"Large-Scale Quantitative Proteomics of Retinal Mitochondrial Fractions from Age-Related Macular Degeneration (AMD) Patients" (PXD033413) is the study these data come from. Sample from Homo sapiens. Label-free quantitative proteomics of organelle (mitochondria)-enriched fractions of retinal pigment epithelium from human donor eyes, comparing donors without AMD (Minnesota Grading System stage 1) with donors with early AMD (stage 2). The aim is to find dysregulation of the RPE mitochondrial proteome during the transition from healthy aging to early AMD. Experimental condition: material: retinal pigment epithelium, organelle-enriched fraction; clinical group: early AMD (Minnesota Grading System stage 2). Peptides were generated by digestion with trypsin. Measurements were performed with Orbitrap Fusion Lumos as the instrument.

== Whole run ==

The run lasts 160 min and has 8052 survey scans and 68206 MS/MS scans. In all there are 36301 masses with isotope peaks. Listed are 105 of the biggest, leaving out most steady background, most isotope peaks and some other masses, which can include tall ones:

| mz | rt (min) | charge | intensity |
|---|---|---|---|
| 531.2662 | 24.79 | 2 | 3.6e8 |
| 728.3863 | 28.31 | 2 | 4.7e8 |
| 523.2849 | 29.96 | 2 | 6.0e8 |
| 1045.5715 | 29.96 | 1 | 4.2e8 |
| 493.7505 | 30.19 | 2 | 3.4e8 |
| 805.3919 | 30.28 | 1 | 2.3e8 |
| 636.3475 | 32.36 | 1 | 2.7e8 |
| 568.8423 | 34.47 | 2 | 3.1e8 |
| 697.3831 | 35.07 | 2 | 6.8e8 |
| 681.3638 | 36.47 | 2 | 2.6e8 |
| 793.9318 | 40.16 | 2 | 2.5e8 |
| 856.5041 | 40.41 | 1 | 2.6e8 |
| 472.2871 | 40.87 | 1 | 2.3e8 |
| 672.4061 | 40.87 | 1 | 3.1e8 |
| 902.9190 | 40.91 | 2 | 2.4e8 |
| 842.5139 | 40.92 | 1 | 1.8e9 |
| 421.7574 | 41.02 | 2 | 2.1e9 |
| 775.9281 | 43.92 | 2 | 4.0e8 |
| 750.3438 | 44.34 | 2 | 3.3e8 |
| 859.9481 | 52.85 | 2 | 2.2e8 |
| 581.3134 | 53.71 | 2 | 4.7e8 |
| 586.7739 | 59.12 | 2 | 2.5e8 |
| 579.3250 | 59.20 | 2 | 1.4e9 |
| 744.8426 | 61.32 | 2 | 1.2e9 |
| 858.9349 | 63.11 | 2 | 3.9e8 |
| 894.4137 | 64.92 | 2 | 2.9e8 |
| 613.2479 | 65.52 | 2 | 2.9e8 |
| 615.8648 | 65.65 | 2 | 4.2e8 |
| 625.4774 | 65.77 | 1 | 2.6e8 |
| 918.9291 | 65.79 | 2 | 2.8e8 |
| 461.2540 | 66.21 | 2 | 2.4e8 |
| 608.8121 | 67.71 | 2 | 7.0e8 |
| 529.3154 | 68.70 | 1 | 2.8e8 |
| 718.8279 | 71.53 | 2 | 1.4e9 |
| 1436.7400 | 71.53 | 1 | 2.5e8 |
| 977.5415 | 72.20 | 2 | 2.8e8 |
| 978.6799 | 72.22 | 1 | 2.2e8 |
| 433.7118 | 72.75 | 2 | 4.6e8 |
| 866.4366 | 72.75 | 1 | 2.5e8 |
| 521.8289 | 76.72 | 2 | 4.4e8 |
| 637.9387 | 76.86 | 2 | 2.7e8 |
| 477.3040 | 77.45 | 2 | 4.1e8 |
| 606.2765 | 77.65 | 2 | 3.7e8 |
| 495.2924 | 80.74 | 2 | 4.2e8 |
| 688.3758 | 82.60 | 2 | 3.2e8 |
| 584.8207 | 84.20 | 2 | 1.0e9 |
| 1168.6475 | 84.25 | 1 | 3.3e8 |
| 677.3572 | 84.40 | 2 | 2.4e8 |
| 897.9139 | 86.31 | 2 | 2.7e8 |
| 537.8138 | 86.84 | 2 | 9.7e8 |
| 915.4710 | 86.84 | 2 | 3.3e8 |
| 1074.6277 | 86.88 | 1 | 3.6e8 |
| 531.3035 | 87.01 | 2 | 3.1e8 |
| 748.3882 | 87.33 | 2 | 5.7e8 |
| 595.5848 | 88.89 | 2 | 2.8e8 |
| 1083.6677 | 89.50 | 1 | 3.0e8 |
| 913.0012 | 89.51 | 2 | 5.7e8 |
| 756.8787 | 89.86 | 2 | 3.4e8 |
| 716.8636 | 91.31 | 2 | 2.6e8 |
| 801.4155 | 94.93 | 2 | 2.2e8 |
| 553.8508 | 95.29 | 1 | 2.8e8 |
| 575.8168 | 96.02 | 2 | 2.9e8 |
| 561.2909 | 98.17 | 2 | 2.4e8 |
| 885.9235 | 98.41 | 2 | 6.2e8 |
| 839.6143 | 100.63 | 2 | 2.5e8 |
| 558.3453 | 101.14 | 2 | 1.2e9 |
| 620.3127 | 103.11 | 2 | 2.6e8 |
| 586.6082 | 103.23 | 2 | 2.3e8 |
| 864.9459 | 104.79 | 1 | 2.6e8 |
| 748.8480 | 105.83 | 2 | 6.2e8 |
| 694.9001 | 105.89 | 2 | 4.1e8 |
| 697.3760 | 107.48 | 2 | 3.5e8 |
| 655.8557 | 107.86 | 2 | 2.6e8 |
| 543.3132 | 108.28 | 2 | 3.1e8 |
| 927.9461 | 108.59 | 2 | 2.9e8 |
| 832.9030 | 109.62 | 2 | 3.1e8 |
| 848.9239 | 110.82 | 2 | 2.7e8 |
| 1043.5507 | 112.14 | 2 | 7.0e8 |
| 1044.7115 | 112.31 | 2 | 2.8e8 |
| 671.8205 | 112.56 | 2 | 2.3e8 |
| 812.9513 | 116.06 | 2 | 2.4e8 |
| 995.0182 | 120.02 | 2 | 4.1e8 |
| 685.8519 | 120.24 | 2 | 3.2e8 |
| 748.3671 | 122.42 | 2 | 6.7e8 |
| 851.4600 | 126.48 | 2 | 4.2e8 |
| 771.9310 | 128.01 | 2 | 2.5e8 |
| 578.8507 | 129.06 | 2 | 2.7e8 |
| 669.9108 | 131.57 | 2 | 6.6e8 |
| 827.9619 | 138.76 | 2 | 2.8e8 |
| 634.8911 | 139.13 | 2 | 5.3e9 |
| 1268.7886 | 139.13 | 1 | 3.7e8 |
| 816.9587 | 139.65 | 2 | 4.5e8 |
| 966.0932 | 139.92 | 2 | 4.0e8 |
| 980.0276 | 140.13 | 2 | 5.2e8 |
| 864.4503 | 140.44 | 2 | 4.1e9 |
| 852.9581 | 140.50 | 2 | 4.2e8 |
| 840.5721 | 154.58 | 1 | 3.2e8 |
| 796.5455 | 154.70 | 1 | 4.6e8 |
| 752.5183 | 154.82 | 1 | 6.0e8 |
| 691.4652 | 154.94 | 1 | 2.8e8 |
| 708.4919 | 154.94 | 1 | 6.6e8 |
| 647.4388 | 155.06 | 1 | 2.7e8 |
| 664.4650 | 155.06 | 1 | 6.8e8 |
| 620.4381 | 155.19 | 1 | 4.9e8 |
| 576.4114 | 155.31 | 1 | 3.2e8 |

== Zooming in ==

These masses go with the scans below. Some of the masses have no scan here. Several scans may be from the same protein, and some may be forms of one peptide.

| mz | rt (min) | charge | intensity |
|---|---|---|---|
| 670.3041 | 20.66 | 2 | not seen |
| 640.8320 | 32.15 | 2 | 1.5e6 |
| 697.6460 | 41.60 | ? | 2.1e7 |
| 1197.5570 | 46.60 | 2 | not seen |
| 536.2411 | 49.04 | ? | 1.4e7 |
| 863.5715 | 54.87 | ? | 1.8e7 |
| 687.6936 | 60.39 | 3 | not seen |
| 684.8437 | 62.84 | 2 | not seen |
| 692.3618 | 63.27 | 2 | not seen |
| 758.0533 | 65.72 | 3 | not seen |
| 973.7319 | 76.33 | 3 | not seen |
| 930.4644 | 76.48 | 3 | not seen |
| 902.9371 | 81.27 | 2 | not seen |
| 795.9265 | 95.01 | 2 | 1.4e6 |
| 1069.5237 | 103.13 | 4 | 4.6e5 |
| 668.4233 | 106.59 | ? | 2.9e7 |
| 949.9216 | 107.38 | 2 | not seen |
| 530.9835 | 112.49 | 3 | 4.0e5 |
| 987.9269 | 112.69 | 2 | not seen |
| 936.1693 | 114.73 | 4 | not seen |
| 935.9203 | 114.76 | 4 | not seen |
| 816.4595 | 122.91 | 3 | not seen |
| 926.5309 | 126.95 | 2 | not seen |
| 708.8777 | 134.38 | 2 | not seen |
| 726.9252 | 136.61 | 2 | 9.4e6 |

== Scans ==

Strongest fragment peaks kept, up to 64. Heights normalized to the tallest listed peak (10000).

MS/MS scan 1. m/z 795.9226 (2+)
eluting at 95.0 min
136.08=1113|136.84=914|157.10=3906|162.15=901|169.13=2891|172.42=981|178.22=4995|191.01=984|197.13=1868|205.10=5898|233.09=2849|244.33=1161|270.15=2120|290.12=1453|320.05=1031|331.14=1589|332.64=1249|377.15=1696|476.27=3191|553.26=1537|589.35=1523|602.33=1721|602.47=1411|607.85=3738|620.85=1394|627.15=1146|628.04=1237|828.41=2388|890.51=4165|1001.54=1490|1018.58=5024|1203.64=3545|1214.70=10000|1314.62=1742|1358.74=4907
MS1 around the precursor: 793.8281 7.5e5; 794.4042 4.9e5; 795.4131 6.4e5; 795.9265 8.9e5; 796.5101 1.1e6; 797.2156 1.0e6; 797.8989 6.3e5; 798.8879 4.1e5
Call: TMGSPVQSTLISELK, confident
Matched peaks: 169.13 int(PV-CO) | 197.13 int(PV) | 205.10 a2 | 233.09 b2 | 290.12 b3 | 377.15 b4 | 476.27 y4 | 589.35 y5 | 607.85 y11(2+) | 890.51 y8 | 1018.58 y9 | 1214.70 y11 | 1314.62 b13-NH3 | 1358.74 y13

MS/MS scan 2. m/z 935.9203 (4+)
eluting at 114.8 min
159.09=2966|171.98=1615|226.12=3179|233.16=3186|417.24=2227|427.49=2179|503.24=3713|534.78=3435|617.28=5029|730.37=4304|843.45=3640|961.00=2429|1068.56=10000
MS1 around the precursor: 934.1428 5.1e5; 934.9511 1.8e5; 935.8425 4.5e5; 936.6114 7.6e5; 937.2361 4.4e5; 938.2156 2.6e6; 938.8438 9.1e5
Call: FIPDPNAEKPDDWNEDTDGEWEAPQILNPAC[Carbamidomethyl]R at M+1, possible
Matched peaks: 159.09 imm. W | 226.12 int(PQ) | 233.16 a2 | 503.24 y4 | 534.78 y9(2+) | 617.28 y5 | 730.37 y6 | 843.45 y7 | 1068.56 y9

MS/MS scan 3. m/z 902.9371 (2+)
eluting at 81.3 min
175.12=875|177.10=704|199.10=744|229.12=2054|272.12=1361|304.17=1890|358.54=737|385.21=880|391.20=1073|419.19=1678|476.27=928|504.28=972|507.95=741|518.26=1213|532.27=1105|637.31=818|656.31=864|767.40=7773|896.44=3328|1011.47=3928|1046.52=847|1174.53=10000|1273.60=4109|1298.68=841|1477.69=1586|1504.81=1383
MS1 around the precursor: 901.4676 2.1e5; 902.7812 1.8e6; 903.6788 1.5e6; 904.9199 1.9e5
Call: IDVGFVYDEPGHAVMR, confident
Matched peaks: 175.12 y1 | 229.12 b2 | 272.12 int(DVG) | 304.17 int(VGF) | 385.21 b4 | 419.19 int(DVGF) | 476.27 y4 | 504.28 a5 | 532.27 b5 | 656.31 b12-H2O(2+) | 767.40 y7 | 896.44 y8 | 1011.47 y9 | 1174.53 y10 | 1273.60 y11 | 1477.69 y13

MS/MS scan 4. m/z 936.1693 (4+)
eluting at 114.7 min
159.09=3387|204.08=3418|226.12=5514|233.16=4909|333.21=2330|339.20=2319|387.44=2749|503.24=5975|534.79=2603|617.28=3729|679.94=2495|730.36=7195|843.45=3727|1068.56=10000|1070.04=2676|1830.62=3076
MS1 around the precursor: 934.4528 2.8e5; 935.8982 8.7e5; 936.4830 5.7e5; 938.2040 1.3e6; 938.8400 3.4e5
Call: FIPDPNAEKPDDWNEDTDGEWEAPQILNPAC[Carbamidomethyl]R at M+2, possible
Matched peaks: 159.09 imm. W | 226.12 int(PQ) | 233.16 a2 | 339.20 int(PQI) | 503.24 y4 | 534.79 y9(2+) | 617.28 y5 | 730.36 y6 | 843.45 y7 | 1068.56 y9

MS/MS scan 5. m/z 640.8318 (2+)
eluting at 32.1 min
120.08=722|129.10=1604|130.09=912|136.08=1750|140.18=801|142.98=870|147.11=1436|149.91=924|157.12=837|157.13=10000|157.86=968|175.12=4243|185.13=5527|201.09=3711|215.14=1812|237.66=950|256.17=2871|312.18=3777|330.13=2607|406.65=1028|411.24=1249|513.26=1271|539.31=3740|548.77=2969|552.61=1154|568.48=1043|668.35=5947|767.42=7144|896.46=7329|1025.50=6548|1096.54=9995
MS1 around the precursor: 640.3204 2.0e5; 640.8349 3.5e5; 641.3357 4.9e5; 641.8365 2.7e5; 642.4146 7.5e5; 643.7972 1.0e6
Call: ALAEEVEQVHR, confident
Matched peaks: 157.13 a2 | 175.12 y1 | 185.13 b2 | 201.09 int(AE) | 256.17 b3 | 312.18 y2 | 330.13 int(AEE) | 411.24 y3 | 513.26 y8(2+) | 539.31 y4 | 548.77 y9(2+) | 668.35 y5 | 767.42 y6 | 896.46 y7 | 1025.50 y8 | 1096.54 y9

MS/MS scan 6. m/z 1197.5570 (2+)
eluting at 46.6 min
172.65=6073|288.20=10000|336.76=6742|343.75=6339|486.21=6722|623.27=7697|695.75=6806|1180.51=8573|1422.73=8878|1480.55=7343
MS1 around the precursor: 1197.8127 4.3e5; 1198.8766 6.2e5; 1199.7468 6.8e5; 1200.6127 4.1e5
Call: GYHQHAYDGKDYISLNEDLR, possible
Matched peaks: 288.20 y2 | 486.21 b4 | 623.27 b5 | 1422.73 y12

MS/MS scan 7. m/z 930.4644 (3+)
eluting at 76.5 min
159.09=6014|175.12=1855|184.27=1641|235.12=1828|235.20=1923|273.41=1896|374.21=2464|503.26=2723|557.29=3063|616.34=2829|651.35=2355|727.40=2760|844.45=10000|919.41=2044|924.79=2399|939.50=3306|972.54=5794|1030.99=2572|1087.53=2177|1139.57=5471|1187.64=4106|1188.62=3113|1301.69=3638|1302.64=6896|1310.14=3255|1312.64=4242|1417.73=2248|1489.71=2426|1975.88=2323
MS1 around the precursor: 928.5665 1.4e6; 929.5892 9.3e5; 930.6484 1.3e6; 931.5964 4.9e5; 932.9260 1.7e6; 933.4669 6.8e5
Call: AVTELGRPDAEYWNSQKDILEQAR, confident
Matched peaks: 159.09 imm. W | 175.12 y1 | 374.21 y3 | 503.26 y4 | 616.34 y5 | 651.35 y11(2+) | 727.40 b7 | 844.45 y7 | 924.79 precursor-NH3(3+) | 939.50 b9 | 972.54 y8 | 1030.99 b18(2+) | 1087.53 b19(2+) | 1139.57 b11 | 1187.64 y10 | 1301.69 y11 | 1302.64 b12 | 1310.14 y22(2+)

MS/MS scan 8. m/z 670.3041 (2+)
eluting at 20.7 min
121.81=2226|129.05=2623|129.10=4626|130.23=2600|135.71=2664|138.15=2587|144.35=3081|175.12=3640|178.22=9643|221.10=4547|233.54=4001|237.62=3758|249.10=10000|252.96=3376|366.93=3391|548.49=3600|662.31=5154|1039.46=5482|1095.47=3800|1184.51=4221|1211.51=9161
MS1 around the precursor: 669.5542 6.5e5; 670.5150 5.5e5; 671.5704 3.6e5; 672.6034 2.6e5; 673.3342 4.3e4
Call: no confident match

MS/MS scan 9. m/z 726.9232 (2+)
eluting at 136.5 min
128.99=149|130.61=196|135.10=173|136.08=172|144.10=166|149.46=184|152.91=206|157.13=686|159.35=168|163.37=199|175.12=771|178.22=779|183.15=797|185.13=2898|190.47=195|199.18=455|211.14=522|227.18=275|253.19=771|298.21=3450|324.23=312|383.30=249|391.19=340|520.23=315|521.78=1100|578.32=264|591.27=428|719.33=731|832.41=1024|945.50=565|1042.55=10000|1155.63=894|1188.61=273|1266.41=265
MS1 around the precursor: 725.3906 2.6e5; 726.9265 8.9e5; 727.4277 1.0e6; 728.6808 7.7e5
Call: IALLPLLQAETDR, confident
Matched peaks: 157.13 a2 | 175.12 y1 | 183.15 int(LP-CO) | 185.13 b2 | 199.18 int(LL-CO) | 211.14 int(LP) | 227.18 int(LL) | 298.21 b3 | 324.23 int(LLP) | 391.19 y3 | 520.23 y4 | 521.78 y9(2+) | 578.32 y10(2+) | 591.27 y5 | 719.33 y6 | 832.41 y7 | 945.50 y8 | 1042.55 y9 | 1155.63 y10

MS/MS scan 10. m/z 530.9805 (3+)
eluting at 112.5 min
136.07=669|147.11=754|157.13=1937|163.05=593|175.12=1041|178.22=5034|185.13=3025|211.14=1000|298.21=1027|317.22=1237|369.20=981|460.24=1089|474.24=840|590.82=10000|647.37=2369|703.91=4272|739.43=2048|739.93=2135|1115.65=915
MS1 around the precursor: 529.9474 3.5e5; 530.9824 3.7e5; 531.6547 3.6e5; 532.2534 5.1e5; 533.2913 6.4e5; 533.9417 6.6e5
Call: IALLPLLQAETD[Dehydrated]RR, unlikely or IALLPLLQAET[Dehydrated]DRR, unlikely or IALLPLLQAE[Dehydrated]TDRR, unlikely
Localization is not certain.
Matched peaks for the first candidate: 157.13 a2 | 175.12 y1 | 185.13 b2 | 211.14 int(LP) | 298.21 b3 | 590.82 y10(2+) | 647.37 y11(2+) | 703.91 y12(2+) | 739.43 y13(2+) | 739.93 y13(2+)+i

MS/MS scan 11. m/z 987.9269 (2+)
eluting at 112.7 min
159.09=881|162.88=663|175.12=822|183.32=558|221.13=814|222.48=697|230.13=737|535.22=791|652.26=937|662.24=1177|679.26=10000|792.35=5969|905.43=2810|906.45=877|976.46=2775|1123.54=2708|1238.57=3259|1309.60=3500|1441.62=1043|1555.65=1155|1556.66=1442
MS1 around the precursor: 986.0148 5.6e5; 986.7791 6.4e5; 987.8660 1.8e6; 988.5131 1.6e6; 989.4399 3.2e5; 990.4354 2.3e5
Call: FGSQDMADFAILPSC[Carbamidomethyl]C[Carbamidomethyl]R, confident
Matched peaks: 175.12 y1 | 535.22 b5 | 662.24 y5-NH3 | 679.26 y5 | 792.35 y6 | 905.43 y7 | 976.46 y8 | 1123.54 y9 | 1238.57 y10 | 1309.60 y11 | 1555.65 y13 | 1556.66 y13+i

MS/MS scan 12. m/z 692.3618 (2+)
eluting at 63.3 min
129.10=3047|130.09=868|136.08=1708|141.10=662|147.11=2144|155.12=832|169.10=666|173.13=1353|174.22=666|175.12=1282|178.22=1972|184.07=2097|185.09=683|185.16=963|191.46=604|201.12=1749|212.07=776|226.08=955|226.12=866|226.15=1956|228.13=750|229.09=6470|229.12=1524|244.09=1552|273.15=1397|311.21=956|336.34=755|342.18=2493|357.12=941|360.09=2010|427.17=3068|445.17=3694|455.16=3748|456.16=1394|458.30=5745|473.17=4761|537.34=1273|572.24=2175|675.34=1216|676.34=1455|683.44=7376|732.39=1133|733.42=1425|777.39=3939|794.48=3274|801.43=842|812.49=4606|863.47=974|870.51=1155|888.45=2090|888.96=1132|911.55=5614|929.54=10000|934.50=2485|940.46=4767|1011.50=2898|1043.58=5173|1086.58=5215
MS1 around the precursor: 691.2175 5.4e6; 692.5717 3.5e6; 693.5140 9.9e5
Call: C[Pyro-carbamidomethyl]ESIVEPKPTLK, likely
Matched peaks: 129.10 y1-H2O | 130.09 y1-NH3 | 147.11 y1 | 360.09 b3 | 445.17 a4 | 455.16 b4-H2O | 458.30 y4 | 473.17 b4 | 537.34 int(PKPTL) | 572.24 b5 | 683.44 y6 | 794.48 y7-H2O | 812.49 y7 | 911.55 y8

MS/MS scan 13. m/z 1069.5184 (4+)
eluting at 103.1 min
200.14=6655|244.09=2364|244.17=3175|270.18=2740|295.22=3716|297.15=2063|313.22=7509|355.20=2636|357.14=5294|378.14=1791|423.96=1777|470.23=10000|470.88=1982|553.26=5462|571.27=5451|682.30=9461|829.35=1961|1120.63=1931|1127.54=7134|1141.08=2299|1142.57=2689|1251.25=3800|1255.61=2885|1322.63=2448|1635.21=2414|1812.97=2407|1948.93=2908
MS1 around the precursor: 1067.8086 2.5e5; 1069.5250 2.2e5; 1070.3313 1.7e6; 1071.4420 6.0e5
Call: AKIPDPSAVKPEDWDESEPAQIEDSSVVKPAGWLDDEPK, possible
Matched peaks: 200.14 b2 | 244.17 y2 | 295.22 b3-H2O | 297.15 int(PAQ) | 313.22 b3 | 355.20 b7(2+) | 470.23 y4-H2O | 1127.54 y10 | 1141.08 y21(2+)

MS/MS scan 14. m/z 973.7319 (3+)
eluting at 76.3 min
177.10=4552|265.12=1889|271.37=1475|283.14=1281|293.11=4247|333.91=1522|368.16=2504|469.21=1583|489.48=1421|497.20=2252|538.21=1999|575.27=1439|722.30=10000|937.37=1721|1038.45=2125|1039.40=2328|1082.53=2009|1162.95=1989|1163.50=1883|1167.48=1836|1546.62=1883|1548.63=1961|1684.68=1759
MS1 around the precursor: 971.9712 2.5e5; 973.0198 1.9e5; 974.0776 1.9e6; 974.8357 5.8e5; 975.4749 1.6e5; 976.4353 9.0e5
Call: GFYEVDYNTFHDTYETNTPSC[Carbamidomethyl]C[Carbamidomethyl]AK, probable
Matched peaks: 177.10 a2 | 265.12 int(TY) | 293.11 int(YE) | 368.16 b3 | 469.21 a4 | 497.20 b4 | 538.21 y4 | 722.30 y6 | 1038.45 y9 | 1167.48 y10 | 1546.62 y13

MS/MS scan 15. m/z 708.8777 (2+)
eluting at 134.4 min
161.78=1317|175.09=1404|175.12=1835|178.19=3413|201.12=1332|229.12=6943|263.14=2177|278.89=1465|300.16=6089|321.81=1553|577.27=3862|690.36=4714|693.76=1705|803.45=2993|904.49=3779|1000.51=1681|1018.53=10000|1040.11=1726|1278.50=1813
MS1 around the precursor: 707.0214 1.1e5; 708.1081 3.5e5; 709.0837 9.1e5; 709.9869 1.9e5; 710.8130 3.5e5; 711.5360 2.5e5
Call: LDAVNTLLAMAER, confident
Matched peaks: 175.12 y1 | 201.12 a2 | 229.12 b2 | 300.16 b3 | 577.27 y5 | 690.36 y6 | 803.45 y7 | 904.49 y8 | 1018.53 y9

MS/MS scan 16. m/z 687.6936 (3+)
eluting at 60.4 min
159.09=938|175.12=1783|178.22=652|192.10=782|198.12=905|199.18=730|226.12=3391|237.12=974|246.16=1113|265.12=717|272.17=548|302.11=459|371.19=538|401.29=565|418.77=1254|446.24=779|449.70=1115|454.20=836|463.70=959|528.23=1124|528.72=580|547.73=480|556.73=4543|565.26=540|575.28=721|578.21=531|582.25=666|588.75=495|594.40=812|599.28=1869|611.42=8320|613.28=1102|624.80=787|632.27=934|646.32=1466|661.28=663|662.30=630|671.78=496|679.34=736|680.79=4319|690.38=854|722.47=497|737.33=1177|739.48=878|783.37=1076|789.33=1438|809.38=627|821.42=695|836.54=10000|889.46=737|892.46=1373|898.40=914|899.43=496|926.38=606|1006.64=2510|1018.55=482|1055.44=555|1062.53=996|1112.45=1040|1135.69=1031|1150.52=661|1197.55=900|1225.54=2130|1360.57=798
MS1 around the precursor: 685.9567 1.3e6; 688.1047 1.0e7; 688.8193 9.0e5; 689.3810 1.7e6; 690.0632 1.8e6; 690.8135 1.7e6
Call: YTC[Carbamidomethyl]HVQHEGLPQPLILR, confident
Matched peaks: 175.12 y1 | 198.12 int(PQ-CO) | 226.12 int(PQ) | 237.12 a2 | 265.12 b2 | 401.29 y3 | 418.77 y7(2+) | 463.70 b7(2+) | 528.23 b8(2+) | 547.73 b9-H2O(2+) | 556.73 b9(2+) | 594.40 y5-NH3 | 611.42 y5 | 613.28 b10(2+) | 661.28 b5 | 722.47 y6-NH3 | 739.48 y6 | 789.33 b6 | 836.54 y7 | 926.38 b7 | 1006.64 y9 | 1055.44 b8 | 1112.45 b9 | 1135.69 y10 | 1197.55 a10 | 1225.54 b10
Probably mixed in: MDKEETKDWILPSDYDHAEAEAR (4+, m/z 688.06): 246.16 y2 | 446.24 y4 | 646.32 y6 | 783.37 y7 | 898.40 y8 | 1360.57 y12

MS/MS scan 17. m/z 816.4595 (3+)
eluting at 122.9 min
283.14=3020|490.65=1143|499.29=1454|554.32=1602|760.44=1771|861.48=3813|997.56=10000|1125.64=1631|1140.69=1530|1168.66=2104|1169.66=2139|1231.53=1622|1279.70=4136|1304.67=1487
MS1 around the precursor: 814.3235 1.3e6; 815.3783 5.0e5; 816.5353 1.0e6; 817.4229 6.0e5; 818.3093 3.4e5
Call: LPLALHDTPPIPGQPEEIQLLR, possible
Matched peaks: 283.14 int(PGQ) | 499.29 y8(2+) | 554.32 y9-H2O(2+) | 760.44 b7 | 861.48 b8 | 997.56 y8 | 1125.64 y9 | 1168.66 b11 | 1169.66 b11+i | 1279.70 y11

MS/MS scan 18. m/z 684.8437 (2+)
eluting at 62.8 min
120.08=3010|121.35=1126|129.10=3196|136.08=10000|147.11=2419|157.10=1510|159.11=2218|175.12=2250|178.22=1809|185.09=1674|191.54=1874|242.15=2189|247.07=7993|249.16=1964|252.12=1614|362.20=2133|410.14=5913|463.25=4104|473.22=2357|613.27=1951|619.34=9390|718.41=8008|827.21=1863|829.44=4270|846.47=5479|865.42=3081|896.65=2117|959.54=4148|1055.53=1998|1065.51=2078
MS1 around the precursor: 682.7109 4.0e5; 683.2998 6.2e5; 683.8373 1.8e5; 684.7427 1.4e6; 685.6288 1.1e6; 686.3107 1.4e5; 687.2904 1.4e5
Call: MDYLQVGVTSQK, confident
Matched peaks: 129.10 y1-H2O | 136.08 imm. Y | 147.11 y1 | 157.10 int(VG) | 242.15 int(LQ) | 247.07 b2 | 362.20 y3 | 410.14 b3 | 463.25 y4 | 619.34 y6 | 718.41 y7 | 829.44 y8-NH3 | 846.47 y8 | 959.54 y9

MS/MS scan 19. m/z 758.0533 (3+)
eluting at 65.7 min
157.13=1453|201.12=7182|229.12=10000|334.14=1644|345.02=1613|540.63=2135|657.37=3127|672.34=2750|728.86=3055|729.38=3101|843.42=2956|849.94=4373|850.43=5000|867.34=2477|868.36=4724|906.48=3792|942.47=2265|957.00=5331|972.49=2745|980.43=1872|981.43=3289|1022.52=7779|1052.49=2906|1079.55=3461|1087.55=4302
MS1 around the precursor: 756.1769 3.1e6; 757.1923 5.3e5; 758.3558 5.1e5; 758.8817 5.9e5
Call: VEMTLEILNEKEADERPAGK, probable
Matched peaks: 201.12 a2 | 229.12 b2 | 657.37 y6 | 672.34 y12(2+) | 728.86 y13(2+) | 843.42 y8 | 849.94 y15(2+) | 850.43 y15(2+)+i | 906.48 y16(2+) | 942.47 b16-NH3(2+) | 957.00 y17(2+) | 972.49 y9 | 1022.52 y18(2+)

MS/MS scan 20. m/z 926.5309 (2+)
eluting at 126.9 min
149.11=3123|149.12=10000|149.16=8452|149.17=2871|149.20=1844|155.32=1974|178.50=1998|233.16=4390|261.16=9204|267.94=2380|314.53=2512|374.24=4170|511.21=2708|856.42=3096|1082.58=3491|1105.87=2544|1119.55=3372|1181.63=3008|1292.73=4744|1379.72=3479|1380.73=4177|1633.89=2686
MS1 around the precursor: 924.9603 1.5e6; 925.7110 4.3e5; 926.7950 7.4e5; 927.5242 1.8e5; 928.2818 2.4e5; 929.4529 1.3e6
Call: LFLVSPLIISHEINQ[Deamidated]K, unlikely or LFLVSPLIISHEIN[Deamidated]QK, unlikely
Localization is not certain.
Matched peaks for the first candidate: 233.16 a2 | 261.16 b2 | 374.24 b3 | 856.42 y7 | 1082.58 y9 | 1292.73 y11

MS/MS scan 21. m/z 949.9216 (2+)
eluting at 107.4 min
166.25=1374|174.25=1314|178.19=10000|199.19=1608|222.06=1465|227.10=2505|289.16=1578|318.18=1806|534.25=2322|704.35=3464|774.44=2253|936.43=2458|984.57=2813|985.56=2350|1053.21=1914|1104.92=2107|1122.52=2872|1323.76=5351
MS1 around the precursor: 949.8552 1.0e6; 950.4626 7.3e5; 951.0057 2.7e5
Call: MTPENGFWTMGLTDGNK, probable
Matched peaks: 318.18 y3 | 534.25 y5 | 704.35 y7 | 936.43 y9 | 1122.52 y10

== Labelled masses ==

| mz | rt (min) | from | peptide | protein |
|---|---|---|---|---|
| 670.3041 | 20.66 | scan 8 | unknown | - |
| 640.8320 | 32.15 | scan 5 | ALAEEVEQVHR | APOL2 |
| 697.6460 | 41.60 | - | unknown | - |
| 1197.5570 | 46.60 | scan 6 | GYHQHAYDGKDYISLNEDLR (uncertain) | HLA-F, if the peptide is right |
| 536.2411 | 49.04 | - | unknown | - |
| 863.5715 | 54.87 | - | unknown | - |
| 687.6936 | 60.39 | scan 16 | YTC[Carbamidomethyl]HVQHEGLPQPLILR | HLA-F |
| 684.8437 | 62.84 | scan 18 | MDYLQVGVTSQK | BBS7 |
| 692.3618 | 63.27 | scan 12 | C[Pyro-carbamidomethyl]ESIVEPKPTLK (uncertain) | P2RX7, if the peptide is right |
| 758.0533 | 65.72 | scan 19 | VEMTLEILNEKEADERPAGK | MYOF |
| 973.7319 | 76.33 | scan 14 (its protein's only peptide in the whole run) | GFYEVDYNTFHDTYETNTPSC[Carbamidomethyl]C[Carbamidomethyl]AK | KCNJ5 (rests on one peptide) |
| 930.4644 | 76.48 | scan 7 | AVTELGRPDAEYWNSQKDILEQAR | HLA-DRB1 |
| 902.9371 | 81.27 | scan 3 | IDVGFVYDEPGHAVMR | MYOF |
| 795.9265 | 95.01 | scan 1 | TMGSPVQSTLISELK | CDHR1 |
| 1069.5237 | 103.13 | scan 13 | AKIPDPSAVKPEDWDESEPAQIEDSSVVKPAGWLDDEPK (uncertain) | CLGN, if the peptide is right |
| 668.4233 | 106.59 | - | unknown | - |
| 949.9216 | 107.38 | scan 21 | MTPENGFWTMGLTDGNK | BTN3A1 |
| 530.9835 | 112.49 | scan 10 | IALLPLLQAETD[Dehydrated]RR (only a guess) | NDUFA13, if the peptide is right |
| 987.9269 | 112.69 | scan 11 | FGSQDMADFAILPSC[Carbamidomethyl]C[Carbamidomethyl]R | P2RX7 |
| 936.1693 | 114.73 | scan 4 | FIPDPNAEKPDDWNEDTDGEWEAPQILNPAC[Carbamidomethyl]R at M+2 (uncertain) | CLGN, if the peptide is right |
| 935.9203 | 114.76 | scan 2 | FIPDPNAEKPDDWNEDTDGEWEAPQILNPAC[Carbamidomethyl]R at M+1 (uncertain) | CLGN, if the peptide is right |
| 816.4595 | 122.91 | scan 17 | LPLALHDTPPIPGQPEEIQLLR (uncertain) | P2RX7, if the peptide is right |
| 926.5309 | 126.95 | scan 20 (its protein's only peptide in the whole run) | LFLVSPLIISHEINQ[Deamidated]K (only a guess) | KCNJ5, if the peptide is right (rests on one peptide) |
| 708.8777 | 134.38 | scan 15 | LDAVNTLLAMAER | MYOF |
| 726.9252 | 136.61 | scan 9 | IALLPLLQAETDR | NDUFA13 |

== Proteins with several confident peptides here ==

- Scans 3, 15 and 19: 3 peptides of Myoferlin (MYOF, Q9NZM1). These scans cover residues 282-297, 654-666 and 1966-1985 of its 2061 residues.